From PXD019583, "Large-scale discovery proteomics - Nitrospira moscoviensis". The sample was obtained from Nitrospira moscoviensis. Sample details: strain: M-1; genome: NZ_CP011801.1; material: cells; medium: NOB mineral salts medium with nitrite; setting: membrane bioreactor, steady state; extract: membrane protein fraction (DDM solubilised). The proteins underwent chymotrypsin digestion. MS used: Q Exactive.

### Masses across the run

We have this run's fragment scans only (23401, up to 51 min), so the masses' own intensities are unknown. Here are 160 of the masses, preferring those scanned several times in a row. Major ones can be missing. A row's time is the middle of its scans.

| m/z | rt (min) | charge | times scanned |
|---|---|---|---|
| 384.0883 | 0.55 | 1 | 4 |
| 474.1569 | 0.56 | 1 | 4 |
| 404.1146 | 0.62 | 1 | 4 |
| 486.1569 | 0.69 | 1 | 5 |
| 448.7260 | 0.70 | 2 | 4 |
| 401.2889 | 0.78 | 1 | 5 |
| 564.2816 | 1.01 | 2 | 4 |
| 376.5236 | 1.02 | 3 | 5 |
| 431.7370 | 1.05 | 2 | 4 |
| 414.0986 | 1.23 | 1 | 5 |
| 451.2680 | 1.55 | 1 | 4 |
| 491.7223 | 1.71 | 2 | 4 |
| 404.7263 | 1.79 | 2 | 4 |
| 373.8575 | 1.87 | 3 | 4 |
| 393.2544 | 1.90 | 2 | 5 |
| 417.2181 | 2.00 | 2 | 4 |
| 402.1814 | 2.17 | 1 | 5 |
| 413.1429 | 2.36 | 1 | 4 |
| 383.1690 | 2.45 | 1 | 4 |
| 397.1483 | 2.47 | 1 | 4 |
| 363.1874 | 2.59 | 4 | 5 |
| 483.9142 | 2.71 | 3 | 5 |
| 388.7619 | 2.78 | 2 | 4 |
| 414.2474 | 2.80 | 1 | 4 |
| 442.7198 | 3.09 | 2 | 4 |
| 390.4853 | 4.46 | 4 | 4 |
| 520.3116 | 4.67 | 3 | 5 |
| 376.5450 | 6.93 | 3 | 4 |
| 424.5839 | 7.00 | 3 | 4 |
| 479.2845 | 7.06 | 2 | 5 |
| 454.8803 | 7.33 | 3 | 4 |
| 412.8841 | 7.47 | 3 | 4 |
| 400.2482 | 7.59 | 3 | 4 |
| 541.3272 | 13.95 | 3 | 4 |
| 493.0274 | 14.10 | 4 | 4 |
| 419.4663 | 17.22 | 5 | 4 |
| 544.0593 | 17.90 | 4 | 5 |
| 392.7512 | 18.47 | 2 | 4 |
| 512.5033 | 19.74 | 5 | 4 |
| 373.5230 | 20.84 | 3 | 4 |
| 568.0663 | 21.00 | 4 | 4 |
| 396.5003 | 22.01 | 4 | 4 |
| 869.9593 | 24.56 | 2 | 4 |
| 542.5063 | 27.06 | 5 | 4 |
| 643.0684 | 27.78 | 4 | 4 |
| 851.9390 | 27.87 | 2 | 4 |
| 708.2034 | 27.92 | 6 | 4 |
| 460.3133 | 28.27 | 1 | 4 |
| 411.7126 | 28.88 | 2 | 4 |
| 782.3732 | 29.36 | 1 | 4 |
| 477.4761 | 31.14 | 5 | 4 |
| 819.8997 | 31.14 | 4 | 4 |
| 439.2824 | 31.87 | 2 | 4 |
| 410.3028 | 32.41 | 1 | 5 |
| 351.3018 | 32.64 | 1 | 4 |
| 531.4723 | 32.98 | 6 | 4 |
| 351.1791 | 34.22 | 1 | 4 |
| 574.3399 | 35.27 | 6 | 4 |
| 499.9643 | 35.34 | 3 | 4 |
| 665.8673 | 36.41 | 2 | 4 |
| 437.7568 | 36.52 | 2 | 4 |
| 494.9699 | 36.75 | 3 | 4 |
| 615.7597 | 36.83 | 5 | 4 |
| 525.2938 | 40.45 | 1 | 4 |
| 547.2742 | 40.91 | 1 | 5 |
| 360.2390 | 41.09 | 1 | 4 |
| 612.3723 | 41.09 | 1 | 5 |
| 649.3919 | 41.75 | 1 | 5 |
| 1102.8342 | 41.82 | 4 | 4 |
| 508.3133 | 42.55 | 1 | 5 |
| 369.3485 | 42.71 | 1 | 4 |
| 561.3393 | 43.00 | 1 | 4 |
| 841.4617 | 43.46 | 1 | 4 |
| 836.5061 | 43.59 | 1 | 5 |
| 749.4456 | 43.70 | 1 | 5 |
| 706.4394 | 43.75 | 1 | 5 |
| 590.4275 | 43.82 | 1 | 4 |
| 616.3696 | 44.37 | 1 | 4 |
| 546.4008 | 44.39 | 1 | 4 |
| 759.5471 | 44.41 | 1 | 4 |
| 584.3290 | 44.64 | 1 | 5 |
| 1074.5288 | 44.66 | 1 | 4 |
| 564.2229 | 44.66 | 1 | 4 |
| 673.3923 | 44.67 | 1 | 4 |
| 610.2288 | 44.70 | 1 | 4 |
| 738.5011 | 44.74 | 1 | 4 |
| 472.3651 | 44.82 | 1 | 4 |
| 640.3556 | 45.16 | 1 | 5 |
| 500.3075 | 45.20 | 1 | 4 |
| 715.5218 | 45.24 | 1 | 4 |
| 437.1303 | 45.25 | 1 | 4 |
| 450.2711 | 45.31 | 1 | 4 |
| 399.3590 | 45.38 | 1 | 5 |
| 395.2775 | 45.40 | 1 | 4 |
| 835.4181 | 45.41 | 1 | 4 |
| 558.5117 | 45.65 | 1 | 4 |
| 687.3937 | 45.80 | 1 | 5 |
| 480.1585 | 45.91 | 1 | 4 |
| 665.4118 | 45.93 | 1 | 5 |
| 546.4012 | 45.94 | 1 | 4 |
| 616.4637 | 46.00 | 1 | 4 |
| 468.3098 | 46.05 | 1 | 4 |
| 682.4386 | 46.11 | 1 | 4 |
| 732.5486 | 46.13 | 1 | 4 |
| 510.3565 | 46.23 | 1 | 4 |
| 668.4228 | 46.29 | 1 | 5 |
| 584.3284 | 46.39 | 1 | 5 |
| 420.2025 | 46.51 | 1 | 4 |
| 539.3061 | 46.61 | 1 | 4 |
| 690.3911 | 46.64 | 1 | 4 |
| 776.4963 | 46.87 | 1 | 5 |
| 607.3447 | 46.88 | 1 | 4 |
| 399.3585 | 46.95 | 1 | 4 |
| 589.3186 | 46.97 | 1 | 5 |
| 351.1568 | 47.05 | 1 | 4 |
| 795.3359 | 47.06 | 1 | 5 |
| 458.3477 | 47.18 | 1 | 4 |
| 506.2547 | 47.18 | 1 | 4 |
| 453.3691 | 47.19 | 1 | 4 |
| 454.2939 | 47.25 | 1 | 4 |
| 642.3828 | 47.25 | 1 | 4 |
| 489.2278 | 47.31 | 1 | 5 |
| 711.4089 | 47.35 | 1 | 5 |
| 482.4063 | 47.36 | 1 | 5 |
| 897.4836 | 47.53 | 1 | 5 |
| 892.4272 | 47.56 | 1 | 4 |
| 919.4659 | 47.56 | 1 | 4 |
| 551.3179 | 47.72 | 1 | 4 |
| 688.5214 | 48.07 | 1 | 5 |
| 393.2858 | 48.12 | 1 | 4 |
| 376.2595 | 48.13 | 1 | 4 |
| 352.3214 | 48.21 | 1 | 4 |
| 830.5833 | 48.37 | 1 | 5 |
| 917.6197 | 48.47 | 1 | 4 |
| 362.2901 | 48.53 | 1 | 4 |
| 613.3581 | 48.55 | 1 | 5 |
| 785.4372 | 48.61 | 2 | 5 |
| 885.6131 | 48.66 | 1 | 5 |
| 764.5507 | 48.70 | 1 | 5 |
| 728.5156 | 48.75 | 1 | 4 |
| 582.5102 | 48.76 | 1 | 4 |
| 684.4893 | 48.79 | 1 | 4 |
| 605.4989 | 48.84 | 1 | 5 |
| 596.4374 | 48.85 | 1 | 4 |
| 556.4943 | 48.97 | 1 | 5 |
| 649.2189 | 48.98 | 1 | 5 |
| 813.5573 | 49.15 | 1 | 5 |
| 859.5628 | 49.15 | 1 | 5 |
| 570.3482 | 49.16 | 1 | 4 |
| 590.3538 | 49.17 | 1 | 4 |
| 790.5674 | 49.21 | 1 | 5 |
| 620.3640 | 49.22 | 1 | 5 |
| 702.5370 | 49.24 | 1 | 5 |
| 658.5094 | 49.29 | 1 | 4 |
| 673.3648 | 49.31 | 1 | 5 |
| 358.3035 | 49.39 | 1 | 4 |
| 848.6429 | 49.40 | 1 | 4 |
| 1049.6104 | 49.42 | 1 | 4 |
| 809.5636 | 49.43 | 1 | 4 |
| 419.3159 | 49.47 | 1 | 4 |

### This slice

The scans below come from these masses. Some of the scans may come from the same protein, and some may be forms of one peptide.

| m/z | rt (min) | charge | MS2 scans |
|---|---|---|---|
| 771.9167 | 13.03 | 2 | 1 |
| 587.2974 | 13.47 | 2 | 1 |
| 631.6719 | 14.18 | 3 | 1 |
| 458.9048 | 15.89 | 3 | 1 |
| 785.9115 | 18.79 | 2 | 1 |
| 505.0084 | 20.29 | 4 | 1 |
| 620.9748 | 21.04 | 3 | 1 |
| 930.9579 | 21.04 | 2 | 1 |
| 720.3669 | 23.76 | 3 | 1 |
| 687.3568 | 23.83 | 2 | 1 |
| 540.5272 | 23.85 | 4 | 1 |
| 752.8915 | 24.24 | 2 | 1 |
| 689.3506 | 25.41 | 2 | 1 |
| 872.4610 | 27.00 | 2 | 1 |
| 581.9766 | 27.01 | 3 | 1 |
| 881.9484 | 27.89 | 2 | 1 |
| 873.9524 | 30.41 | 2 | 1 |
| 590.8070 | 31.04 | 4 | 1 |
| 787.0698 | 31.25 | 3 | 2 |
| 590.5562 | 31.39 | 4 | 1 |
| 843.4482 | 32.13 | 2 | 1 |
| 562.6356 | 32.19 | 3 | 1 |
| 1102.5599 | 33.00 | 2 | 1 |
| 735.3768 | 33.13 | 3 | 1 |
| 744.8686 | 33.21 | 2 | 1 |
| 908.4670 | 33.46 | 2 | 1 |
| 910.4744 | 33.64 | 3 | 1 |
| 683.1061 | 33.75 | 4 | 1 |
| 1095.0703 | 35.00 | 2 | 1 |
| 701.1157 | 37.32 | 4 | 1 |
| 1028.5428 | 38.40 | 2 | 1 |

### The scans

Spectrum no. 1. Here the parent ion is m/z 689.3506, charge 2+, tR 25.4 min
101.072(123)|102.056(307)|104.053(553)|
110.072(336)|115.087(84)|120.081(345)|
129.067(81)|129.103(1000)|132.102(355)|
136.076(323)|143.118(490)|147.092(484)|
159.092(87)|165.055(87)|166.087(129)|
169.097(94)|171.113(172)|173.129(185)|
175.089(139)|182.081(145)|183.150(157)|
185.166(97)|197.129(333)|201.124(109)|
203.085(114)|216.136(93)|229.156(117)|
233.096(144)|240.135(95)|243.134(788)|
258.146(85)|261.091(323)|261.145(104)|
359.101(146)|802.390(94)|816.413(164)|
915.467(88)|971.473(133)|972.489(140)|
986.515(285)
Sequence: GISGEKETLAMEL
Confidence in the match: firm, 99%
Also possible: n/a
From: Putative Outer membrane protein, OmpA/MotB family (NITMOv2_0198, A0A0K2G6R5)
Fragment assignments:
132.102 → y1 +L
261.145 → y2 +E
171.113 → b2 +GI
258.146 → b3 +S
802.390 → b8
915.467 → b9 +L
986.515 → b10 +A
243.134 → y2-18
240.135 → b3-18
143.118 → a2
102.056 → E immonium
104.053 → M immonium

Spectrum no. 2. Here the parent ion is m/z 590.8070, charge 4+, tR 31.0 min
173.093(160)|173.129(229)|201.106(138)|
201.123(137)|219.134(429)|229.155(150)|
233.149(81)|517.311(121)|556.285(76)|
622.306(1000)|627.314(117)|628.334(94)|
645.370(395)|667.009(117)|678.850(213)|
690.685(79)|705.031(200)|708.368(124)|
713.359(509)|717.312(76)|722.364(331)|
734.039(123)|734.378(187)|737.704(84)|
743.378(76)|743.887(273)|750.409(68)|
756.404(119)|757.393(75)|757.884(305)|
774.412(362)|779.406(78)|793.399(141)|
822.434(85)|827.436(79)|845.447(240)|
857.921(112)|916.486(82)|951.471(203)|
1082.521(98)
Sequence: TASGERDRLAADLSAAEQRAASL isolated at M+1
Confidence in the match: firm, 99%
Also possible: n/a
From: Putative Outer membrane protein, OmpA/MotB family (NITMOv2_0198, A0A0K2G6R5)
Fragment assignments:
219.134 → y2 +SL
517.311 → y5 +RAA
645.370 → y6 +Q
774.412 → y7 +E
845.447 → y8 +A
916.486 → y9 +A
173.093 → b2 +TA
717.312 → b7
622.306 → b12(2+)
678.850 → b13(2+) +L
722.364 → b14(2+) +S
757.884 → b15(2+) +A
793.399 → b16(2+) +A
857.921 → b17(2+) +E
667.009 → b19(3+) +QR
690.685 → b20(3+) +A
743.378 → b22(3+) +AS
201.123 → y2-18
756.404 → y7-18
757.393 → y7-17
827.436 → y8-18
556.285 → b11-17(2+)
713.359 → b14-18(2+)

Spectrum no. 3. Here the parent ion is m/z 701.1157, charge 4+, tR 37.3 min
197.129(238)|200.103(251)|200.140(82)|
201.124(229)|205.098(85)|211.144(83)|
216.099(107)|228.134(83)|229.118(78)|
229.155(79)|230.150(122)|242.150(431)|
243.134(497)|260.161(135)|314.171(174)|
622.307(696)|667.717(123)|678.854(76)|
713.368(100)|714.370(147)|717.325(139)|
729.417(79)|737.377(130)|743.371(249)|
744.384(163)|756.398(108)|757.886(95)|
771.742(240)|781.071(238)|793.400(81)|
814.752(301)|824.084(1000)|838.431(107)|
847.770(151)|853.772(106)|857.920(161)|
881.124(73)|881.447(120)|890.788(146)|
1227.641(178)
Sequence: TASGERDRLAADLSAAEQRAASLEAQL isolated at M+1
Confidence in the match: good, 90%
Also possible: n/a
From: Putative Outer membrane protein, OmpA/MotB family (NITMOv2_0198, A0A0K2G6R5)
Fragment assignments:
260.161 → y2 +QL
717.325 → b7
622.307 → b12(2+)
678.854 → b13(2+) +L
757.886 → b15(2+) +SA
793.400 → b16(2+) +A
857.920 → b17(2+) +E
714.370 → b21(3+)
743.371 → b22(3+) +S
781.071 → b23(3+) +L
824.084 → b24(3+) +E
847.770 → b25(3+) +A
242.150 → y2-18
243.134 → y2-17
314.171 → y3-17
713.368 → b14-18(2+)
200.103 → int(AQ)
201.124 → int(LS)
216.099 → int(ASG)
229.118 → int(DL)

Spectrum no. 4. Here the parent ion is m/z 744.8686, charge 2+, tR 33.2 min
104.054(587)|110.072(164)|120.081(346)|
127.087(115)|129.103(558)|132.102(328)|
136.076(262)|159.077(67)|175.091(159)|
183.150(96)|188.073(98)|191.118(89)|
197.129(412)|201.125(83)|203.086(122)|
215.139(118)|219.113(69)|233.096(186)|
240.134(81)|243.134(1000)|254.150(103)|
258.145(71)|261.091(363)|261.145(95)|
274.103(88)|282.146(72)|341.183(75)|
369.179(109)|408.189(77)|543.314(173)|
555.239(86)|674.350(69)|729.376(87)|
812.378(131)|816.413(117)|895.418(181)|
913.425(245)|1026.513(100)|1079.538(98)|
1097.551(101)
Relative to scan 1, this peptide measures about 111.04 Da heavier. Shared peaks include that scan's y1 and y2. Shifted by that mass: that scan's b2 to 282.146 (b3 here), b3 to 369.179 (b4 here), b8 to 913.425 (b9 here), b9 to 1026.513 (b10 here), b10 to 1097.551 (b11 here).
Sequence: (-17.03)-QGISGEKETLAMEL
Confidence in the match: firm, 99%
Also possible: n/a
From: Putative Outer membrane protein, OmpA/MotB family (NITMOv2_0198, A0A0K2G6R5)
Fragment assignments:
132.102 → y1 +L
261.145 → y2 +E
282.146 → b3 +(-17.03)-QGI
369.179 → b4 +S
555.239 → b6 +GE
812.378 → b8 +KE
913.425 → b9 +T
1026.513 → b10 +L
1097.551 → b11 +A
243.134 → y2-18
408.189 → b5-18
895.418 → b9-18
1079.538 → b11-18
254.150 → a3
341.183 → a4
175.091 → int(AM-28)
197.129 → int(TL-18)
201.125 → int(IS)
203.086 → int(AM)
215.139 → int(TL)
233.096 → int(ME-28)
240.134 → int(EK-18)
258.145 → int(EK)
261.091 → int(ME)
274.103 → int(SGE)
104.054 → M immonium

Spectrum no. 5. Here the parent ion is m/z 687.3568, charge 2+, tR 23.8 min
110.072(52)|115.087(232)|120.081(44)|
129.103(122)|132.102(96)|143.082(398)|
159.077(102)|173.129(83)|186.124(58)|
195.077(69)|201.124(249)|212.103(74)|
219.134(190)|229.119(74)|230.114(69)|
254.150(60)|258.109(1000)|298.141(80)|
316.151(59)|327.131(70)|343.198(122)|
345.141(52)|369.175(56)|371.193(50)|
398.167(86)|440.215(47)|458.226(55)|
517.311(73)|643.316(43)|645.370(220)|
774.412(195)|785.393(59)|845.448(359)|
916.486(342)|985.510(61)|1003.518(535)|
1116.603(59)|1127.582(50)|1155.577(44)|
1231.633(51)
Sequence: AADLSAAEQRAASL
Confidence in the match: firm, 99%
Also possible: n/a
From: Putative Outer membrane protein, OmpA/MotB family (NITMOv2_0198, A0A0K2G6R5)
Fragment assignments:
132.102 → y1 +L
219.134 → y2 +S
517.311 → y5 +RAA
645.370 → y6 +Q
774.412 → y7 +E
845.448 → y8 +A
916.486 → y9 +A
1003.518 → y10 +S
1116.603 → y11 +L
1231.633 → y12 +D
143.082 → b2 +AA
258.109 → b3 +D
371.193 → b4 +L
458.226 → b5 +S
1155.577 → b12
201.124 → y2-18
343.198 → y4-18
985.510 → y10-18
440.215 → b5-18
115.087 → a2
230.114 → a3
1127.582 → a12
159.077 → int(SA)
229.119 → int(DL)
298.141 → int(DLS-18)
316.151 → int(DLS)

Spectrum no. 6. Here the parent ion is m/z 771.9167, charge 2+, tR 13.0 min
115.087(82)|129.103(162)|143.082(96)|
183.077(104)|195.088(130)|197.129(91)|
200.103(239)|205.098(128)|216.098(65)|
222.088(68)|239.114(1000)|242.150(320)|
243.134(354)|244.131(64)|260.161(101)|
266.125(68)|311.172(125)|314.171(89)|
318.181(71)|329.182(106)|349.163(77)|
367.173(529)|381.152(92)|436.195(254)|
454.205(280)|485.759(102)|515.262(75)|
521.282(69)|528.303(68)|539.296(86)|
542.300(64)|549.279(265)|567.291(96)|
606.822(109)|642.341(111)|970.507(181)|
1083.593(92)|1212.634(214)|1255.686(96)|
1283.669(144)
Sequence: AATKQRNAELEAQL
Confidence in the match: good, 90%
Also possible: n/a
From: Putative Outer membrane protein, OmpA/MotB family (NITMOv2_0198, A0A0K2G6R5)
Fragment assignments:
260.161 → y2 +QL
143.082 → b2 +AA
244.131 → b3 +T
970.507 → b9
485.759 → b9(2+)
1083.593 → b10 +L
542.300 → b10(2+)
1212.634 → b11 +E
606.822 → b11(2+)
1283.669 → b12 +A
642.341 → b12(2+)
242.150 → y2-18
243.134 → y2-17
314.171 → y3-17
115.087 → a2
1255.686 → a12

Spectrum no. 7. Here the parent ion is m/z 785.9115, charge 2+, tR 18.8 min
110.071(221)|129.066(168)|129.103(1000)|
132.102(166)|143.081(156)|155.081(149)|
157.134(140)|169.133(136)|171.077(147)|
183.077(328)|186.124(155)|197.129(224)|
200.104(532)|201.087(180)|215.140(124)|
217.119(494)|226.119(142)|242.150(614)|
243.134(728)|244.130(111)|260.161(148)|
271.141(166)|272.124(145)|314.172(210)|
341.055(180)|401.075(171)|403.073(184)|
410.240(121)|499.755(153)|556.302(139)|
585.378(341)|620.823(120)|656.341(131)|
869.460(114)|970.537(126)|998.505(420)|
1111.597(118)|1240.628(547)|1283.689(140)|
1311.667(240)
Sequence: AATK(+27.99)QRNAELEAQL
Confidence in the match: speculative, 25%
Also possible: (+27.99)-AATKQRNAELEAQL (speculative, 20%)
These differ only in where the modification sits.
From: Putative Outer membrane protein, OmpA/MotB family (NITMOv2_0198, A0A0K2G6R5), if the peptide is right
Fragment assignments under the best match:
132.102 → y1 +L
260.161 → y2 +Q
143.081 → b2 +AA
244.130 → b3 +T
869.460 → b8
998.505 → b9 +E
499.755 → b9(2+)
1111.597 → b10 +L
556.302 → b10(2+)
1240.628 → b11 +E
620.823 → b11(2+)
1311.667 → b12 +A
656.341 → b12(2+)
242.150 → y2-18
243.134 → y2-17
314.172 → y3-17
226.119 → b3-18

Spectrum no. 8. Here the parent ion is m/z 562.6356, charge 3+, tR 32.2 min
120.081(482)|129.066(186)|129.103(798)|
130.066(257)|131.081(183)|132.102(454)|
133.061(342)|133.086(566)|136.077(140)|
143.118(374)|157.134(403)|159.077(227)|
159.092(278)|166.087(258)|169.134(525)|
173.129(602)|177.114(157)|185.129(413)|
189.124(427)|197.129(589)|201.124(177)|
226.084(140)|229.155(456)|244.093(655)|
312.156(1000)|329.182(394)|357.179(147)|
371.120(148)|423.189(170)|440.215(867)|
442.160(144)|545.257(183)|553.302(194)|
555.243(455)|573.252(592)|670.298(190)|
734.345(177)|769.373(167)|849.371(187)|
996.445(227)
Sequence: SAAEQRAASLEAQLAGL
Confidence in the match: tentative, 60%
Also possible: n/a
From: Putative Outer membrane protein, OmpA/MotB family (NITMOv2_0198, A0A0K2G6R5), if the peptide is right
Fragment assignments:
132.102 → y1 +L
189.124 → y2 +G
159.077 → b2 +SA
769.373 → b16-17(2+)
131.081 → a2

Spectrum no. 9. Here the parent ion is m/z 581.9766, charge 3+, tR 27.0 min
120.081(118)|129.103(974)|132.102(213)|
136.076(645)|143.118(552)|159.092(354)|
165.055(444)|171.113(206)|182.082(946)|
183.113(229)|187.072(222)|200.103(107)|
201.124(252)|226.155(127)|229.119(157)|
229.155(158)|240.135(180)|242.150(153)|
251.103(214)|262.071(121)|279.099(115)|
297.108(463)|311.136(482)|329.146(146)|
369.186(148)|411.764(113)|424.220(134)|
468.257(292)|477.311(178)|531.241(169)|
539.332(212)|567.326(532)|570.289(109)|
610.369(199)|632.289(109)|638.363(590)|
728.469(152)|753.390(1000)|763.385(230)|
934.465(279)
Sequence: EAQLAGLQGISGEKETL
Confidence in the match: good, 90%
Also possible: n/a
From: Putative Outer membrane protein, OmpA/MotB family (NITMOv2_0198, A0A0K2G6R5)
Fragment assignments:
132.102 → y1 +L
763.385 → y7
329.146 → b3 +EAQ
570.289 → b6 +LAG
311.136 → b3-18
424.220 → b4-18

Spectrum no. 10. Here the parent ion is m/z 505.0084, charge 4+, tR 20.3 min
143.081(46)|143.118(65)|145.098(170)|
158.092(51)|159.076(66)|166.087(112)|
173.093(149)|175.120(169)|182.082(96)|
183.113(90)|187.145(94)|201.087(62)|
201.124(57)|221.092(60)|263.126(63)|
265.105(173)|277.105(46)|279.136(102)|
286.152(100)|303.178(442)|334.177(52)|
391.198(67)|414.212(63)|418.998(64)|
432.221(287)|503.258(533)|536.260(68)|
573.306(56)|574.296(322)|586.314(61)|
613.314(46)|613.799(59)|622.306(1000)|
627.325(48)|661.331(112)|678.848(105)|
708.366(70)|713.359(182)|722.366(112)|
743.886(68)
Sequence: TASGERDRLAADLSAAEQR
Confidence in the match: firm, 99%
Also possible: n/a
From: Putative Outer membrane protein, OmpA/MotB family (NITMOv2_0198, A0A0K2G6R5)
Fragment assignments:
175.120 → y1 +R
303.178 → y2 +Q
432.221 → y3 +E
503.258 → y4 +A
574.296 → y5 +A
661.331 → y6 +S
708.366 → y13(2+)
173.093 → b2 +TA
622.306 → b12(2+)
678.848 → b13(2+) +L
722.366 → b14(2+) +S
158.092 → y1-17
286.152 → y2-17
414.212 → y3-18
279.136 → y5-17(2+)
613.799 → b12-17(2+)
713.359 → b14-18(2+)
145.098 → a2
143.081 → int(AA)
159.076 → int(AS)
183.113 → int(LS-18)
201.087 → int(AE)
201.124 → int(LS)

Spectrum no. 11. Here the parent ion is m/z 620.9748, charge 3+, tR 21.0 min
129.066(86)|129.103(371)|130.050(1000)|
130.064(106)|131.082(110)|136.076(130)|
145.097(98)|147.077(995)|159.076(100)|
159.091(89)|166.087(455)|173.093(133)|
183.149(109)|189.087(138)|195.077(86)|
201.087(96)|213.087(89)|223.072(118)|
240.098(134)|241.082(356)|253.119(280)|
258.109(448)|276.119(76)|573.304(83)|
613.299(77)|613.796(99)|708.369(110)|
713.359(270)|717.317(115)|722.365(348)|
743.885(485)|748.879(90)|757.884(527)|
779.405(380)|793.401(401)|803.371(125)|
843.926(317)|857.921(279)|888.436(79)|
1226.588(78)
Against scan 10, this peptide measures about 156.10 Da lighter. Shared peaks include that scan's b2 and b14(2+). Shifted by that mass: scan 10's y2 to 147.077 (y1 here), y3 to 276.119 (y2 here).
Sequence: TASGERDRLAADLSAAEQ
Confidence in the match: good, 90%
Also possible: n/a
From: Putative Outer membrane protein, OmpA/MotB family (NITMOv2_0198, A0A0K2G6R5)
Fragment assignments:
147.077 → y1 +Q
276.119 → y2 +E
708.369 → y13(2+)
173.093 → b2 +TA
717.317 → b7
722.365 → b14(2+)
757.884 → b15(2+) +A
793.401 → b16(2+) +A
857.921 → b17(2+) +E
129.066 → y1-18
130.050 → y1-17
258.109 → y2-18
1226.588 → b12-17
613.299 → b12-18(2+)
613.796 → b12-17(2+)
713.359 → b14-18(2+)
748.879 → b15-18(2+)
145.097 → a2
131.082 → int(AS-28)
159.076 → int(AS)
201.087 → int(AE)

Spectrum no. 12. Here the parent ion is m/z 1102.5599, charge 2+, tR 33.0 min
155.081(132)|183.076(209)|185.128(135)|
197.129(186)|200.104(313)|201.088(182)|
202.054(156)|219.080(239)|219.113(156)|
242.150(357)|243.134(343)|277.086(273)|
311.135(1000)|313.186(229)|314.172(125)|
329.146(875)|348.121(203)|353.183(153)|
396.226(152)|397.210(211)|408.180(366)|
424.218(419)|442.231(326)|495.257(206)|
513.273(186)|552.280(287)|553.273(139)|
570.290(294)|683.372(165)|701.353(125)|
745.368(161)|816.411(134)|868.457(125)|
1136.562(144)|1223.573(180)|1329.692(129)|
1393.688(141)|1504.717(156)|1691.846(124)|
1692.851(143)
Relative to scan 9, the neutral mass is about 460.20 Da heavier. Recurring here: scan 9's b3 and b6. Shifted by that mass: scan 9's y7 to 1223.573 (y11 here).
Sequence: EAQLAGLQGISGEKETLAM(+15.99)EL
Confidence in the match: firm, 99%
Also possible: n/a
From: Putative Outer membrane protein, OmpA/MotB family (NITMOv2_0198, A0A0K2G6R5)
Fragment assignments:
408.180 → y3 +M(+15.99)EL
1136.562 → y10
1223.573 → y11 +S
1393.688 → y13 +GI
1691.846 → y16 +GLQ
201.088 → b2 +EA
329.146 → b3 +Q
442.231 → b4 +L
513.273 → b5 +A
570.290 → b6 +G
683.372 → b7 +L
868.457 → b9 +QG
243.134 → y2-18
1329.692 → y13-64
1504.717 → y14-17
183.076 → b2-18
311.135 → b3-18
424.218 → b4-18
495.257 → b5-18
552.280 → b6-18
185.128 → int(LA)
200.104 → int(AQ)
219.080 → int(AM(+15.99))
242.150 → int(QL)
277.086 → int(M(+15.99)E)
313.186 → int(AQL)
348.121 → int(AM(+15.99)E)
1692.851 → y16 M+1

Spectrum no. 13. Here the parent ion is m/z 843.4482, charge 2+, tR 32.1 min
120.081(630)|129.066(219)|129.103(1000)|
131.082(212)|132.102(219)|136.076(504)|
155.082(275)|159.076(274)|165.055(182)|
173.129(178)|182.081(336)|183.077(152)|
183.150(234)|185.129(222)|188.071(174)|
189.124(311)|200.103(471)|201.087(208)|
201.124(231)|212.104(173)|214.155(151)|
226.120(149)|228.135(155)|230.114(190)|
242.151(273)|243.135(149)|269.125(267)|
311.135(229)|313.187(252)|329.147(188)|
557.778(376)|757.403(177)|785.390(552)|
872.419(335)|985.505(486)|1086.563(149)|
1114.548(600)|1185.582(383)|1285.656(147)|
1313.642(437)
Sequence: SAAEQRAASLEAQLAGL
Confidence in the match: firm, 99%
Also possible: n/a
From: Putative Outer membrane protein, OmpA/MotB family (NITMOv2_0198, A0A0K2G6R5)
Fragment assignments:
132.102 → y1 +L
189.124 → y2 +G
159.076 → b2 +SA
230.114 → b3 +A
785.390 → b8
872.419 → b9 +S
985.505 → b10 +L
1114.548 → b11 +E
557.778 → b11(2+)
1185.582 → b12 +A
1313.642 → b13 +Q
242.151 → y3-18
212.104 → b3-18
131.082 → a2
1285.656 → a13
311.135 → int(AEQ-18)
313.187 → int(AQL)
329.147 → int(AEQ)

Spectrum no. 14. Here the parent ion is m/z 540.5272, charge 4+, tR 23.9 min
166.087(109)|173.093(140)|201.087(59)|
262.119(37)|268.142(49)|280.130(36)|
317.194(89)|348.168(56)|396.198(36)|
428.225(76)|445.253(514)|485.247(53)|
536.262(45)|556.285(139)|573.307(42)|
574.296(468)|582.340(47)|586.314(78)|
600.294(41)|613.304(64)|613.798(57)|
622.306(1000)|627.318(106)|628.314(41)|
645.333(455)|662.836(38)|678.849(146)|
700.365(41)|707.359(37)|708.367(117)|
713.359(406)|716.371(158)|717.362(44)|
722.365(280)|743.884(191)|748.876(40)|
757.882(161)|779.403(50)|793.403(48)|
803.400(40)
Relative to scan 10, this peptide measures about 142.08 Da heavier. Shared peaks include that scan's b2, b12(2+), b13(2+) and b14(2+). Shifted by that mass: scan 10's y1 to 317.194 (y3 here), y2 to 445.253 (y4 here), y3 to 574.296 (y5 here), y4 to 645.333 (y6 here), y5 to 716.371 (y7 here).
Sequence: TASGERDRLAADLSAAEQRAA
Confidence in the match: good, 90%
Also possible: n/a
From: Putative Outer membrane protein, OmpA/MotB family (NITMOv2_0198, A0A0K2G6R5)
Fragment assignments:
317.194 → y3 +RAA
445.253 → y4 +Q
574.296 → y5 +E
645.333 → y6 +A
716.371 → y7 +A
803.400 → y8 +S
779.403 → y15(2+)
173.093 → b2 +TA
622.306 → b12(2+)
678.849 → b13(2+) +L
722.365 → b14(2+) +S
757.882 → b15(2+) +A
793.403 → b16(2+) +A
428.225 → y4-17
556.285 → y5-18
627.318 → y6-18
485.247 → b9-17(2+)
613.304 → b12-18(2+)
613.798 → b12-17(2+)
713.359 → b14-18(2+)
748.876 → b15-18(2+)
201.087 → int(AE)

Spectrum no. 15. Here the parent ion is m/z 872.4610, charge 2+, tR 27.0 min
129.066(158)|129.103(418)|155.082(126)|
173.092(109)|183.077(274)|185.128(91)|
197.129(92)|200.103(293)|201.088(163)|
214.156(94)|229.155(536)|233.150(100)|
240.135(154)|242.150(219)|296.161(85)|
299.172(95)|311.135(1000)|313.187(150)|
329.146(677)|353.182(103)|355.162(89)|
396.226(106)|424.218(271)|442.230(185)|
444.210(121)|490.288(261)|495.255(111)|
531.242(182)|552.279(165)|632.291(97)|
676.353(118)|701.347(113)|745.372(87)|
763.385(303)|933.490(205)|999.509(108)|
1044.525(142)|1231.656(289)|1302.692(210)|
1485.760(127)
Relative to scan 12, this peptide measures about 460.20 Da lighter. Recurring here: scan 12's b2, b3 and b4. Shifted by that mass: that scan's y10 to 676.353 (y6 here), y11 to 763.385 (y7 here), y13 to 933.490 (y9 here), y16 to 1231.656 (y12 here).
Sequence: EAQLAGLQGISGEKETL
Confidence in the match: firm, 99%
Also possible: n/a
From: Putative Outer membrane protein, OmpA/MotB family (NITMOv2_0198, A0A0K2G6R5)
Fragment assignments:
233.150 → y2 +TL
490.288 → y4 +KE
676.353 → y6 +GE
763.385 → y7 +S
933.490 → y9 +GI
1231.656 → y12 +GLQ
1302.692 → y13 +A
201.088 → b2 +EA
329.146 → b3 +Q
442.230 → b4 +L
745.372 → y7-18
1044.525 → y10-17
183.077 → b2-18
311.135 → b3-18
424.218 → b4-18
495.255 → b5-18
552.279 → b6-18
173.092 → a2
129.066 → int(AG)
185.128 → int(LA)
200.103 → int(AQ)
214.156 → int(QL-28)
242.150 → int(QL)
299.172 → int(GLQ)
313.187 → int(AQL)
444.210 → int(GEKE)

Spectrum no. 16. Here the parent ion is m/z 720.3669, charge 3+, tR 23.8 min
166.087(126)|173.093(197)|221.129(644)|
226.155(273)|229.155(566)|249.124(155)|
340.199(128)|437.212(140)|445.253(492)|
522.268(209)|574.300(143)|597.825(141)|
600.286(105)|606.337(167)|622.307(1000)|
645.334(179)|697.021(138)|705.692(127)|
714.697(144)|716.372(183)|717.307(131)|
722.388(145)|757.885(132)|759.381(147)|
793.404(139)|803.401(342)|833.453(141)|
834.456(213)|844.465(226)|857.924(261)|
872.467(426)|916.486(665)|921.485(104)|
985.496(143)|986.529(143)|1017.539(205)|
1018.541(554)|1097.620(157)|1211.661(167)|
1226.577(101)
The same neutral mass as scan 14, at another charge and at about the same time. Shared peaks include scan 14's b12(2+), b15(2+), b16(2+), y4, y5, y6, y7 and y8.
Sequence: TASGERDRLAADLSAAEQRAA
Confidence in the match: good, 90%
Also possible: n/a
From: Putative Outer membrane protein, OmpA/MotB family (NITMOv2_0198, A0A0K2G6R5)
Fragment assignments:
445.253 → y4
574.300 → y5 +E
645.334 → y6 +A
716.372 → y7 +A
803.401 → y8 +S
916.486 → y9 +L
173.093 → b2 +TA
437.212 → b8(2+)
622.307 → b12(2+)
757.885 → b15(2+) +LSA
793.404 → b16(2+) +A
857.924 → b17(2+) +E
985.496 → y19-17(2+)
1226.577 → b12-17
714.697 → precursor-17(3+)

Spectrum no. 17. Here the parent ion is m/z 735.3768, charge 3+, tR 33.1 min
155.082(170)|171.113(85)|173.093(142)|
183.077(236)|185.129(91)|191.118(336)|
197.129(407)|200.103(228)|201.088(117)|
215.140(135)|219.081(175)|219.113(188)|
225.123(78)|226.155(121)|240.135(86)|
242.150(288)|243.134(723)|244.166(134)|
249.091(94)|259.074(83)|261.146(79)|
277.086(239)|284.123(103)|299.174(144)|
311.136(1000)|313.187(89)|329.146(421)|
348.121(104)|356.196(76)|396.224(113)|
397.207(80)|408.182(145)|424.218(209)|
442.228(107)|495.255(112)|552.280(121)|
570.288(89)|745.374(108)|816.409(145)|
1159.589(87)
Same neutral mass as scan 12, at another charge and at about the same time. Recurring here: scan 12's b2, b3, b4, b6 and y3.
Sequence: EAQLAGLQGISGEKETLAM(+15.99)EL
Confidence in the match: good, 90%
Also possible: n/a
From: Putative Outer membrane protein, OmpA/MotB family (NITMOv2_0198, A0A0K2G6R5)
Fragment assignments:
261.146 → y2 +EL
408.182 → y3 +M(+15.99)
201.088 → b2 +EA
329.146 → b3 +Q
442.228 → b4 +L
570.288 → b6 +AG
243.134 → y2-18
1159.589 → y11-64
183.077 → b2-18
311.136 → b3-18
424.218 → b4-18
495.255 → b5-18
552.280 → b6-18
173.093 → a2
171.113 → int(GL)
185.129 → int(LA)
197.129 → int(TL-18)
200.103 → int(AQ)
215.140 → int(TL)
219.081 → int(AM(+15.99))
242.150 → int(QL)
249.091 → int(M(+15.99)E-28)
259.074 → int(M(+15.99)E-18)
277.086 → int(M(+15.99)E)
299.174 → int(GLQ)
313.187 → int(AQL)
348.121 → int(AM(+15.99)E)
356.196 → int(GLQG)

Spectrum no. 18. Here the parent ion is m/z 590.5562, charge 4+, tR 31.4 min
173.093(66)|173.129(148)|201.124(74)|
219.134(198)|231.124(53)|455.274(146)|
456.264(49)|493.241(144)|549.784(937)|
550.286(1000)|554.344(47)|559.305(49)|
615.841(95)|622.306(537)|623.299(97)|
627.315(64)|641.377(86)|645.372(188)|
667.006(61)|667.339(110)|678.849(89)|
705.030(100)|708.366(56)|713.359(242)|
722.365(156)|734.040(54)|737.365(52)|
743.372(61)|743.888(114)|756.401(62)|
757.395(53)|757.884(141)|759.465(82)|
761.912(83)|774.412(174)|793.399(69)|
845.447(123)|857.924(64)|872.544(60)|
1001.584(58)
Compared with scan 14, the neutral mass is about 200.12 Da heavier. Shared peaks include that scan's b2, b12(2+), b13(2+), b14(2+), b15(2+) and b16(2+). Shifted by that mass: scan 14's y4 to 645.372 (y6 here), y5 to 774.412 (y7 here), y6 to 845.447 (y8 here).
Sequence: TASGERDRLAADLSAAEQRAASL
Confidence in the match: firm, 99%
Also possible: n/a
From: Putative Outer membrane protein, OmpA/MotB family (NITMOv2_0198, A0A0K2G6R5)
Fragment assignments:
219.134 → y2 +SL
645.372 → y6
774.412 → y7 +E
845.447 → y8 +A
173.093 → b2 +TA
622.306 → b12(2+)
678.849 → b13(2+) +L
722.365 → b14(2+) +S
757.884 → b15(2+) +A
793.399 → b16(2+) +A
857.924 → b17(2+) +E
667.006 → b19(3+) +QR
743.372 → b22(3+) +AAS
201.124 → y2-18
756.401 → y7-18
713.359 → b14-18(2+)
667.339 → b19(3+) M+1
Another precursor seems to contribute: RLQGVSINDKHIEIIVRQML [z=4] - b4 455.274, b5 554.344, b6 641.377, y7 872.544, y8 1001.584

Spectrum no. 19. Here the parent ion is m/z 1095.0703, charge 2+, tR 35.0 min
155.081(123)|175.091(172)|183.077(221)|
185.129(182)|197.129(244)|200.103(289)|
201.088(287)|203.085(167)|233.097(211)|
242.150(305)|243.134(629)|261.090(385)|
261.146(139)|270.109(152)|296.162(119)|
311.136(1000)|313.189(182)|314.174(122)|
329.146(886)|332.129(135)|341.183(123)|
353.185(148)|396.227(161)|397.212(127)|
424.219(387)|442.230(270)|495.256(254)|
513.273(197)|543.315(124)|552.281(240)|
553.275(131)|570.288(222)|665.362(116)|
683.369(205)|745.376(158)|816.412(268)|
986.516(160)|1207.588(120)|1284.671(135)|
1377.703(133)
Sequence: EAQLAGLQGISGEKETLAMEL isolated at M+1
Confidence in the match: good, 90%
Also possible: n/a
From: Putative Outer membrane protein, OmpA/MotB family (NITMOv2_0198, A0A0K2G6R5)
Fragment assignments:
261.146 → y2 +EL
1207.588 → y11
1377.703 → y13 +GI
201.088 → b2 +EA
329.146 → b3 +Q
442.230 → b4 +L
513.273 → b5 +A
570.288 → b6 +G
683.369 → b7 +L
243.134 → y2-18
183.077 → b2-18
311.136 → b3-18
424.219 → b4-18
495.256 → b5-18
552.281 → b6-18
665.362 → b7-18
175.091 → int(AM-28)
185.129 → int(LA)
200.103 → int(AQ)
203.085 → int(AM)
233.097 → int(ME-28)
242.150 → int(QL)
261.090 → int(ME)
313.189 → int(AQL)
332.129 → int(AME)

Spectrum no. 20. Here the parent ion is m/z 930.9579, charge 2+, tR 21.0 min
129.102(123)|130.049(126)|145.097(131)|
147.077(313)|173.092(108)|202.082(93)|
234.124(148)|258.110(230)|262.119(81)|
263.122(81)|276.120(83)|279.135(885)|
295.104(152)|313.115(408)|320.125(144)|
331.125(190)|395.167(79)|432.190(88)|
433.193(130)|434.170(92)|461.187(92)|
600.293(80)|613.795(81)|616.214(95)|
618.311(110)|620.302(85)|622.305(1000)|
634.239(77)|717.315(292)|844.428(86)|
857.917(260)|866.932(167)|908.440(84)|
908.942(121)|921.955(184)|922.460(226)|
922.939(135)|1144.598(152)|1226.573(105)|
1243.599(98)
Same neutral mass as scan 11, in a different charge state and at about the same time. Shared peaks include that scan's b2, b7, b17(2+), y1 and y2.
Sequence: TASGERDRLAADLSAAEQ
Confidence in the match: good, 90%
Also possible: n/a
From: Putative Outer membrane protein, OmpA/MotB family (NITMOv2_0198, A0A0K2G6R5)
Fragment assignments:
147.077 → y1 +Q
276.120 → y2 +E
618.311 → y6
1144.598 → y11
173.092 → b2 +TA
717.315 → b7
1243.599 → b12
622.305 → b12(2+)
857.917 → b17(2+)
130.049 → y1-17
258.110 → y2-18
600.293 → y6-18
1226.573 → b12-17
613.795 → b12-17(2+)
145.097 → a2
921.955 → precursor-18(2+)
922.460 → precursor-18(2+) M+1

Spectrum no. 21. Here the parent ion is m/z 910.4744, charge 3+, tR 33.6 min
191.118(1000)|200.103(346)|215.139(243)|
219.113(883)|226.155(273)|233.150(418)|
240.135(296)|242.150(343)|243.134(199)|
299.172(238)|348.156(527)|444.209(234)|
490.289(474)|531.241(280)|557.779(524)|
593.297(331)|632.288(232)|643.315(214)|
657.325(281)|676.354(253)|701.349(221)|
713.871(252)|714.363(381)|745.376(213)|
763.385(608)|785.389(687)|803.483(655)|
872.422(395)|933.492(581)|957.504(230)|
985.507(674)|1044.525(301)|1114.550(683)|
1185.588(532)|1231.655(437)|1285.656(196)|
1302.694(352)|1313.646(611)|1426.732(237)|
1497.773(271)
Sequence: SAAEQRAASLEAQLAGLQGISGEKETL isolated at M+1
Confidence in the match: firm, 99%
Also possible: n/a
From: Putative Outer membrane protein, OmpA/MotB family (NITMOv2_0198, A0A0K2G6R5)
Fragment assignments:
233.150 → y2 +TL
490.289 → y4 +KE
676.354 → y6 +GE
763.385 → y7 +S
933.492 → y9 +GI
1231.655 → y12 +GLQ
1302.694 → y13 +A
643.315 → b6
785.389 → b8 +AA
872.422 → b9 +S
985.507 → b10 +L
1114.550 → b11 +E
557.779 → b11(2+)
1185.588 → b12 +A
593.297 → b12(2+)
1313.646 → b13 +Q
657.325 → b13(2+)
1426.732 → b14 +L
713.871 → b14(2+)
1497.773 → b15 +A
215.139 → y2-18
745.376 → y7-18
1044.525 → y10-17
1285.656 → a13
200.103 → int(AQ)
242.150 → int(QL)
243.134 → int(LE)
299.172 → int(GLQ)
444.209 → int(GEKE)

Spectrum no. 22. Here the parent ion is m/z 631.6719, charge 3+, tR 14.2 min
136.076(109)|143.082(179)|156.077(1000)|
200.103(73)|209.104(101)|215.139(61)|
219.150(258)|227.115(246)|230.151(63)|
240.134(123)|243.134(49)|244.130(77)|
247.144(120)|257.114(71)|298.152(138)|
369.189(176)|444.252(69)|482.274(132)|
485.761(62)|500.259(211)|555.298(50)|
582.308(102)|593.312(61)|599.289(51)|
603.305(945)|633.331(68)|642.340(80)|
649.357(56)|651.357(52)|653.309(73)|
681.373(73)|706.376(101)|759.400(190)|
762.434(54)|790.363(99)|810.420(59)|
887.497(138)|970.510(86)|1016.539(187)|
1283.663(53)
Compared with scan 6, the neutral mass is about 350.18 Da heavier. Recurring here: that scan's b2, b3, b9, b9(2+), b12 and b12(2+).
Sequence: AATKQRNAELEAQLAAAH
Confidence in the match: firm, 99%
Also possible: n/a
From: Putative Outer membrane protein, OmpA/MotB family (NITMOv2_0198, A0A0K2G6R5)
Fragment assignments:
156.077 → y1 +H
227.115 → y2 +A
298.152 → y3 +A
369.189 → y4 +A
482.274 → y5 +L
681.373 → y7 +AQ
810.420 → y8 +E
143.082 → b2 +AA
244.130 → b3 +T
970.510 → b9
485.761 → b9(2+)
1283.663 → b12 +LEA
642.340 → b12(2+)
706.376 → b13(2+) +Q
209.104 → y2-18
593.312 → y6-17
633.331 → b12-18(2+)
200.103 → int(AQ)
215.139 → int(EL-28)
230.151 → int(TK)
243.134 → int(EL)

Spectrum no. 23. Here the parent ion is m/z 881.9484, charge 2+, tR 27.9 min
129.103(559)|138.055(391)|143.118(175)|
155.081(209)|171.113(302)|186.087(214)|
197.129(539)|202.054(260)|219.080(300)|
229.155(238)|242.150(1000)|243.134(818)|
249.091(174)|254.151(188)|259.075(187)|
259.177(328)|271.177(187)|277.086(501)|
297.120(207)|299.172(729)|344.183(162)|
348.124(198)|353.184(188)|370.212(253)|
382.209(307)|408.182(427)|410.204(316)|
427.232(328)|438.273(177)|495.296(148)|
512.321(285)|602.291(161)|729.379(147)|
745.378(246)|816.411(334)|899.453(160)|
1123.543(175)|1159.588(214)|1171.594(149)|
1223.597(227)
Relative to scan 12, the neutral mass is about 441.22 Da lighter. Shared peaks include that scan's y3 and y11. Shifted by that mass: scan 12's b7 to 242.150 (b3 here), b9 to 427.232 (b5 here).
Sequence: AGLQGISGEKETLAM(+15.99)EL
Confidence in the match: good, 90%
Also possible: n/a
From: Putative Outer membrane protein, OmpA/MotB family (NITMOv2_0198, A0A0K2G6R5)
Fragment assignments:
408.182 → y3 +M(+15.99)EL
1223.597 → y11
242.150 → b3 +AGL
370.212 → b4 +Q
427.232 → b5 +G
1171.594 → b12
816.411 → b16(2+)
243.134 → y2-18
344.183 → y3-64
1159.588 → y11-64
353.184 → b4-17
410.204 → b5-17
299.172 → int(GLQ)
348.124 → int(AM(+15.99)E)

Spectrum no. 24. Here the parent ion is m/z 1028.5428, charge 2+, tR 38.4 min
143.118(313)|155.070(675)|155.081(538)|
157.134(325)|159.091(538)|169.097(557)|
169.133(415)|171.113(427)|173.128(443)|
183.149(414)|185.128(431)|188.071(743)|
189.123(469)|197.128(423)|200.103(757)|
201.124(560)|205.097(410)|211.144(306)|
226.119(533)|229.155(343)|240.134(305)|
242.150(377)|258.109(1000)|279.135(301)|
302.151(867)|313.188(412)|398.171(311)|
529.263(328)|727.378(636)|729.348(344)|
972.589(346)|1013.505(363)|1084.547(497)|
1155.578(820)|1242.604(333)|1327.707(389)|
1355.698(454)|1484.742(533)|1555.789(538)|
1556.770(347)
Against scan 13, the neutral mass is about 370.19 Da heavier. Recurring here: that scan's y2. Shifted by that mass: that scan's b2 to 529.263 (b6 here), b8 to 1155.578 (b12 here), b9 to 1242.604 (b13 here), b10 to 1355.698 (b14 here), b11 to 1484.742 (b15 here).
Sequence: AADLSAAEQRAASLEAQLAGL
Confidence in the match: firm, 99%
Also possible: n/a
From: Putative Outer membrane protein, OmpA/MotB family (NITMOv2_0198, A0A0K2G6R5)
Fragment assignments:
189.123 → y2 +GL
1327.707 → y13
258.109 → b3 +AAD
529.263 → b6 +LSA
729.348 → b8 +AE
1013.505 → b10 +QR
1084.547 → b11 +A
1155.578 → b12 +A
1242.604 → b13 +S
1355.698 → b14 +L
1484.742 → b15 +E
1555.789 → b16 +A
171.113 → y2-18
242.150 → y3-18
313.188 → int(AQL)

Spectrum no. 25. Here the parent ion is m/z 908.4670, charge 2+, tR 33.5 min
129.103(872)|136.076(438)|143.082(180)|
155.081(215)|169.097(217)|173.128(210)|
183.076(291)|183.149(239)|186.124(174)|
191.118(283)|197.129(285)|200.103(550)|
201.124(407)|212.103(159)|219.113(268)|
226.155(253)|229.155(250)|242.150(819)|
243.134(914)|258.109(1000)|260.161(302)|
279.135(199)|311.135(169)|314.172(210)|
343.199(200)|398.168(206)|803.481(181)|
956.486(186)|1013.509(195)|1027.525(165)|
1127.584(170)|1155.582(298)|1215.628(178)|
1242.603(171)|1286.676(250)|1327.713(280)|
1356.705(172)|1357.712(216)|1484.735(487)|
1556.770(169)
Sequence: AADLSAAEQRAASLEAQL isolated at M+1
Confidence in the match: firm, 99%
Also possible: n/a
From: Putative Outer membrane protein, OmpA/MotB family (NITMOv2_0198, A0A0K2G6R5)
Fragment assignments:
260.161 → y2 +QL
1215.628 → y11
1286.676 → y12 +A
1357.712 → y13 +A
143.082 → b2 +AA
258.109 → b3 +D
1013.509 → b10
1155.582 → b12 +AA
1242.603 → b13 +S
1484.735 → b15 +LE
242.150 → y2-18
243.134 → y2-17
314.172 → y3-17
1127.584 → a12
343.199 → int(LSAA)

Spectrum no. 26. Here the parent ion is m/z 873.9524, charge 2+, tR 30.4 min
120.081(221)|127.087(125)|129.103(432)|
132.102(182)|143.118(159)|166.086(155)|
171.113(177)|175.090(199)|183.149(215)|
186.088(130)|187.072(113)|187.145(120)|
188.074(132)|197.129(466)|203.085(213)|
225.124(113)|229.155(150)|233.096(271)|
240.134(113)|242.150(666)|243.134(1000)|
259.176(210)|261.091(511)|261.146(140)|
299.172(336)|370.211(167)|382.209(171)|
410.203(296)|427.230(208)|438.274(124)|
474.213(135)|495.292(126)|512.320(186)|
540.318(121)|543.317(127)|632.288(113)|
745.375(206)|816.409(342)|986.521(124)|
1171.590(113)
Relative to scan 23, the neutral mass is about 15.99 Da lighter. The peaks in common include that scan's b3, b4, b5 and b12.
Sequence: AGLQGISGEKETLAMEL
Confidence in the match: good, 90%
Also possible: n/a
From: Putative Outer membrane protein, OmpA/MotB family (NITMOv2_0198, A0A0K2G6R5)
Fragment assignments:
132.102 → y1 +L
261.146 → y2 +E
242.150 → b3 +AGL
370.211 → b4 +Q
427.230 → b5 +G
540.318 → b6 +I
1171.590 → b12
243.134 → y2-18
410.203 → b5-17
512.320 → a6
299.172 → int(GLQ)

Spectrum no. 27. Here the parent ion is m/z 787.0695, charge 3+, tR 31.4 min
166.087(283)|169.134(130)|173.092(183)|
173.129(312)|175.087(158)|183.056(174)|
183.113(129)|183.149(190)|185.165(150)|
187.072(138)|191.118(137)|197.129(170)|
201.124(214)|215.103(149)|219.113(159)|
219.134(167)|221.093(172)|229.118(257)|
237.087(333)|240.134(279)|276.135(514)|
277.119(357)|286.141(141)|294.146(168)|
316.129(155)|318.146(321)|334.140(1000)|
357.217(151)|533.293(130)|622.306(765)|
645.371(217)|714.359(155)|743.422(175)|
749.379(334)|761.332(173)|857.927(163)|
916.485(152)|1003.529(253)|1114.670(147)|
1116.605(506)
The same neutral mass as scan 18, at another charge and at about the same time. Recurring here: scan 18's b2, b12(2+), b17(2+), y2 and y6.
Sequence: TASGERDRLAADLSAAEQRAASL
Confidence in the match: good, 90%
Also possible: n/a
From: Putative Outer membrane protein, OmpA/MotB family (NITMOv2_0198, A0A0K2G6R5)
Fragment assignments:
219.134 → y2 +SL
645.371 → y6
916.485 → y9 +AAE
1003.529 → y10 +S
1116.605 → y11 +L
173.092 → b2 +TA
622.306 → b12(2+)
857.927 → b17(2+)
201.124 → y2-18
749.379 → b15-17(2+)

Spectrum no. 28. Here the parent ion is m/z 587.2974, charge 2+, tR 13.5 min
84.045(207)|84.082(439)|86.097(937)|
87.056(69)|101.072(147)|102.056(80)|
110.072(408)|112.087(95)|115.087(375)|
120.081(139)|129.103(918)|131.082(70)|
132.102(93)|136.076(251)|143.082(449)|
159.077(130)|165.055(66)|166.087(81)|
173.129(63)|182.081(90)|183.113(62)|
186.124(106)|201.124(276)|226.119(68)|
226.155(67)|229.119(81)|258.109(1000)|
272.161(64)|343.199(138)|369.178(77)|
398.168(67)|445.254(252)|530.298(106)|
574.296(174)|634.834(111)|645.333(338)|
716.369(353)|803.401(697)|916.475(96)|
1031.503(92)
Against scan 5, this peptide measures about 200.12 Da lighter. The peaks in common include that scan's b2 and b3. Shifted by that mass: scan 5's y6 to 445.254 (y4 here), y7 to 574.296 (y5 here), y8 to 645.333 (y6 here), y9 to 716.369 (y7 here), y10 to 803.401 (y8 here).
Sequence: AADLSAAEQRAA
Confidence in the match: firm, 99%
Also possible: n/a
From: Putative Outer membrane protein, OmpA/MotB family (NITMOv2_0198, A0A0K2G6R5)
Fragment assignments:
445.254 → y4
574.296 → y5 +E
645.333 → y6 +A
716.369 → y7 +A
803.401 → y8 +S
143.082 → b2 +AA
258.109 → b3 +D
115.087 → a2
131.082 → int(SA-28)
159.077 → int(SA)
173.129 → int(LS-28)
183.113 → int(LS-18)
201.124 → int(LS)
229.119 → int(DL)
272.161 → int(LSA)
343.199 → int(LSAA)
84.045 → E-18 immonium
86.097 → L/I immonium
101.072 → Q immonium
102.056 → E immonium
112.087 → R-17 immonium

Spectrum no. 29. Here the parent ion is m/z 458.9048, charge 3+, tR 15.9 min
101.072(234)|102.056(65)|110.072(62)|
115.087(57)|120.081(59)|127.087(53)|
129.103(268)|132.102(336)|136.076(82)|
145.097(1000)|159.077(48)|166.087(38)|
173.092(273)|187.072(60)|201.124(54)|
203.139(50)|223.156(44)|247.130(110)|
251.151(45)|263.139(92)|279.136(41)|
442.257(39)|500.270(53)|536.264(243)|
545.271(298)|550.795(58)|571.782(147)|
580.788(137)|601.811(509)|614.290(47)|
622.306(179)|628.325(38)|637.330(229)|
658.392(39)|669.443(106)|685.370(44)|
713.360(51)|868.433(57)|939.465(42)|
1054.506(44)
Relative to scan 20, this peptide measures about 486.21 Da lighter. Shared peaks include scan 20's b2 and b12(2+). Moved by the same mass: that scan's y6 to 132.102 (y1 here), y11 to 658.392 (y6 here).
Sequence: TASGERDRLAADL
Confidence in the match: good, 90%
Also possible: n/a
From: Putative Outer membrane protein, OmpA/MotB family (NITMOv2_0198, A0A0K2G6R5)
Fragment assignments:
132.102 → y1 +L
247.130 → y2 +D
658.392 → y6
601.811 → y11(2+)
637.330 → y12(2+) +A
173.092 → b2 +TA
622.306 → b12(2+)
628.325 → y12-18(2+)
145.097 → a2
159.077 → int(AS)
187.072 → int(GE)
102.056 → E immonium

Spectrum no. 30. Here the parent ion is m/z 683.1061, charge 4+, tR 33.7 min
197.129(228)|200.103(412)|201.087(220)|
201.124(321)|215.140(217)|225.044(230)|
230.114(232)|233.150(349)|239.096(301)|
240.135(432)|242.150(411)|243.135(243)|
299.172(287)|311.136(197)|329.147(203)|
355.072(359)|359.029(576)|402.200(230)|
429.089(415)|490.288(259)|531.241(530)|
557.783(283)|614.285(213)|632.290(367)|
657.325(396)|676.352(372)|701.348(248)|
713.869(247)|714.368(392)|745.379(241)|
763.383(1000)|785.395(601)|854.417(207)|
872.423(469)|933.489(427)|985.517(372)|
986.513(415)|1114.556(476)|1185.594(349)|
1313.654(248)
Against scan 15, this peptide measures about 985.49 Da heavier. Shared peaks include that scan's y2, y4, y6, y7 and y9.
Sequence: SAAEQRAASLEAQLAGLQ(+0.98)GISGEKETL
Confidence in the match: good, 85%
Also possible: SAAEQRAASLEAQLAGLQGISGEKETL isolated at M+1 (speculative, 5%)
The extra dalton could be deamidation or an isotope peak.
From: Putative Outer membrane protein, OmpA/MotB family (NITMOv2_0198, A0A0K2G6R5)
Fragment assignments under the best match:
233.150 → y2 +TL
490.288 → y4 +KE
676.352 → y6 +GE
763.383 → y7 +S
933.489 → y9 +GI
230.114 → b3 +SAA
785.395 → b8
872.423 → b9 +S
985.517 → b10 +L
1114.556 → b11 +E
557.783 → b11(2+)
1185.594 → b12 +A
1313.654 → b13 +Q
657.325 → b13(2+)
713.869 → b14(2+) +L
215.140 → y2-18
745.379 → y7-18
854.417 → b9-18
200.103 → int(AQ)
201.087 → int(AE)
201.124 → int(SL)
242.150 → int(QL)
243.135 → int(LE)
311.136 → int(AEQ-18)
329.147 → int(AEQ)
402.200 → int(SGEK)
714.368 → b14(2+) M+1
986.513 → b10 M+1

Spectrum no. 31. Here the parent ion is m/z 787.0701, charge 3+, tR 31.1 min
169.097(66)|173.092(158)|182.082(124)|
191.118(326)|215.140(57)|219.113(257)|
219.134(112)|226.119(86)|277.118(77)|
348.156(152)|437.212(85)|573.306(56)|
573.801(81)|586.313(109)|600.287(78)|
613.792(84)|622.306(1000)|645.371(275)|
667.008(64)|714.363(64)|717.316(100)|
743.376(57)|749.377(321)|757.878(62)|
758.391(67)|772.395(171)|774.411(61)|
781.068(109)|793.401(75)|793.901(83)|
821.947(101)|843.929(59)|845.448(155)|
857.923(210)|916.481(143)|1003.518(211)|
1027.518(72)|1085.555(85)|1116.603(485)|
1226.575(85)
The same precursor as scan 27 and at about the same time. The peaks in common include that scan's b2, b12(2+), b17(2+), y2, y6, y9, y10 and y11.
Sequence: TASGERDRLAADLSAAEQRAASL
Confidence in the match: good, 90%
Also possible: n/a
From: Putative Outer membrane protein, OmpA/MotB family (NITMOv2_0198, A0A0K2G6R5)
Fragment assignments:
219.134 → y2 +SL
645.371 → y6
774.411 → y7 +E
845.448 → y8 +A
916.481 → y9 +A
1003.518 → y10 +S
1116.603 → y11 +L
821.947 → y16(2+)
173.092 → b2 +TA
717.316 → b7
437.212 → b8(2+) +R
622.306 → b12(2+)
757.878 → b15(2+) +LSA
793.401 → b16(2+) +A
857.923 → b17(2+) +E
1085.555 → y21-17(2+)
1226.575 → b12-17
613.792 → b12-17(2+)
781.068 → precursor-18(3+)
793.901 → b16(2+) M+1

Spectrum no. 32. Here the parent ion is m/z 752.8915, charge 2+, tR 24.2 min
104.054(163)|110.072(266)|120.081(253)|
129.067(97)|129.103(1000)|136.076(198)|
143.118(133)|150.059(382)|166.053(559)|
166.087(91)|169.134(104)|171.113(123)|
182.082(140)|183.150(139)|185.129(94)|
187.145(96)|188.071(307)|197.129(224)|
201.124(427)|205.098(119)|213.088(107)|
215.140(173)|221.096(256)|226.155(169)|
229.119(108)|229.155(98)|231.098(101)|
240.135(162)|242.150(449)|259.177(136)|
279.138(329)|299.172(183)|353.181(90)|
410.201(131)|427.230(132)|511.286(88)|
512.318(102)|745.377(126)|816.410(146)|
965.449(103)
Sequence: AGLQGISGEKETLAM
Confidence in the match: good, 90%
Also possible: n/a
From: Putative Outer membrane protein, OmpA/MotB family (NITMOv2_0198, A0A0K2G6R5)
Fragment assignments:
150.059 → y1 +M
221.096 → y2 +A
129.067 → b2 +AG
242.150 → b3 +L
427.230 → b5 +QG
353.181 → b4-17
410.201 → b5-17
299.172 → int(GLQ)
104.054 → M immonium

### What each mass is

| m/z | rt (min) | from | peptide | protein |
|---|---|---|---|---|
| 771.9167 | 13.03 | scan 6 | AATKQRNAELEAQL | Putative Outer membrane protein, OmpA/MotB family (A0A0K2G6R5) |
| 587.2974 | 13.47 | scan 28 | AADLSAAEQRAA | Putative Outer membrane protein, OmpA/MotB family (A0A0K2G6R5) |
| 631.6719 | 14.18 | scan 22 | AATKQRNAELEAQLAAAH | Putative Outer membrane protein, OmpA/MotB family (A0A0K2G6R5) |
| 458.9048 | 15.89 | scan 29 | TASGERDRLAADL | Putative Outer membrane protein, OmpA/MotB family (A0A0K2G6R5) |
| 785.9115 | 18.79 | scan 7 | AATK(+27.99)QRNAELEAQL (only a guess) | Putative Outer membrane protein, OmpA/MotB family (A0A0K2G6R5), if the peptide is right |
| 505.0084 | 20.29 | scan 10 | TASGERDRLAADLSAAEQR | Putative Outer membrane protein, OmpA/MotB family (A0A0K2G6R5) |
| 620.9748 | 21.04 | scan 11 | TASGERDRLAADLSAAEQ | Putative Outer membrane protein, OmpA/MotB family (A0A0K2G6R5) |
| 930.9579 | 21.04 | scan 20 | TASGERDRLAADLSAAEQ | Putative Outer membrane protein, OmpA/MotB family (A0A0K2G6R5) |
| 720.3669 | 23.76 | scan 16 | TASGERDRLAADLSAAEQRAA | Putative Outer membrane protein, OmpA/MotB family (A0A0K2G6R5) |
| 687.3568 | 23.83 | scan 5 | AADLSAAEQRAASL | Putative Outer membrane protein, OmpA/MotB family (A0A0K2G6R5) |
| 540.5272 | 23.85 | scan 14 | TASGERDRLAADLSAAEQRAA | Putative Outer membrane protein, OmpA/MotB family (A0A0K2G6R5) |
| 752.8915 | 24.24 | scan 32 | AGLQGISGEKETLAM | Putative Outer membrane protein, OmpA/MotB family (A0A0K2G6R5) |
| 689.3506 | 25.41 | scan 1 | GISGEKETLAMEL | Putative Outer membrane protein, OmpA/MotB family (A0A0K2G6R5) |
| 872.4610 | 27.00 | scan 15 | EAQLAGLQGISGEKETL | Putative Outer membrane protein, OmpA/MotB family (A0A0K2G6R5) |
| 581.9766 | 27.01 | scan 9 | EAQLAGLQGISGEKETL | Putative Outer membrane protein, OmpA/MotB family (A0A0K2G6R5) |
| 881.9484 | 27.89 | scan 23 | AGLQGISGEKETLAM(+15.99)EL | Putative Outer membrane protein, OmpA/MotB family (A0A0K2G6R5) |
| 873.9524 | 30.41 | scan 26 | AGLQGISGEKETLAMEL | Putative Outer membrane protein, OmpA/MotB family (A0A0K2G6R5) |
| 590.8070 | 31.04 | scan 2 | TASGERDRLAADLSAAEQRAASL isolated at M+1 | Putative Outer membrane protein, OmpA/MotB family (A0A0K2G6R5) |
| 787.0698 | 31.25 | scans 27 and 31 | TASGERDRLAADLSAAEQRAASL | Putative Outer membrane protein, OmpA/MotB family (A0A0K2G6R5) |
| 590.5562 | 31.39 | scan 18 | TASGERDRLAADLSAAEQRAASL | Putative Outer membrane protein, OmpA/MotB family (A0A0K2G6R5) |
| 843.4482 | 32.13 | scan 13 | SAAEQRAASLEAQLAGL | Putative Outer membrane protein, OmpA/MotB family (A0A0K2G6R5) |
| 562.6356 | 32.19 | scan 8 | SAAEQRAASLEAQLAGL (uncertain) | Putative Outer membrane protein, OmpA/MotB family (A0A0K2G6R5), if the peptide is right |
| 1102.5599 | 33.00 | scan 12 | EAQLAGLQGISGEKETLAM(+15.99)EL | Putative Outer membrane protein, OmpA/MotB family (A0A0K2G6R5) |
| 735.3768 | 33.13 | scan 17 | EAQLAGLQGISGEKETLAM(+15.99)EL | Putative Outer membrane protein, OmpA/MotB family (A0A0K2G6R5) |
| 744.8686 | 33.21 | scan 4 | (-17.03)-QGISGEKETLAMEL | Putative Outer membrane protein, OmpA/MotB family (A0A0K2G6R5) |
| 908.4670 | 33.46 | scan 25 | AADLSAAEQRAASLEAQL isolated at M+1 | Putative Outer membrane protein, OmpA/MotB family (A0A0K2G6R5) |
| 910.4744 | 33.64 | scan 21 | SAAEQRAASLEAQLAGLQGISGEKETL isolated at M+1 | Putative Outer membrane protein, OmpA/MotB family (A0A0K2G6R5) |
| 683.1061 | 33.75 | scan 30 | SAAEQRAASLEAQLAGLQ(+0.98)GISGEKETL | Putative Outer membrane protein, OmpA/MotB family (A0A0K2G6R5) |
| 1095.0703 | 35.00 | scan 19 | EAQLAGLQGISGEKETLAMEL isolated at M+1 | Putative Outer membrane protein, OmpA/MotB family (A0A0K2G6R5) |
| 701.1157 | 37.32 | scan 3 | TASGERDRLAADLSAAEQRAASLEAQL isolated at M+1 | Putative Outer membrane protein, OmpA/MotB family (A0A0K2G6R5) |
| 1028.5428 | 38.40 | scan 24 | AADLSAAEQRAASLEAQLAGL | Putative Outer membrane protein, OmpA/MotB family (A0A0K2G6R5) |

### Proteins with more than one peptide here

- Scans 1, 2, 3, 4, 5, 6, 9, 10, 11, 12, 13, 14, 15, 16, 17, 18, 19, 20, 21, 22, 23, 24, 25, 26, 27, 28, 29, 30, 31 and 32: 20 peptides of Putative Outer membrane protein, OmpA/MotB family (NITMOv2_0198, A0A0K2G6R5). These scans cover residues 166-183 and 191-234 of its 415 residues. Scans 7 and 8 may belong here too.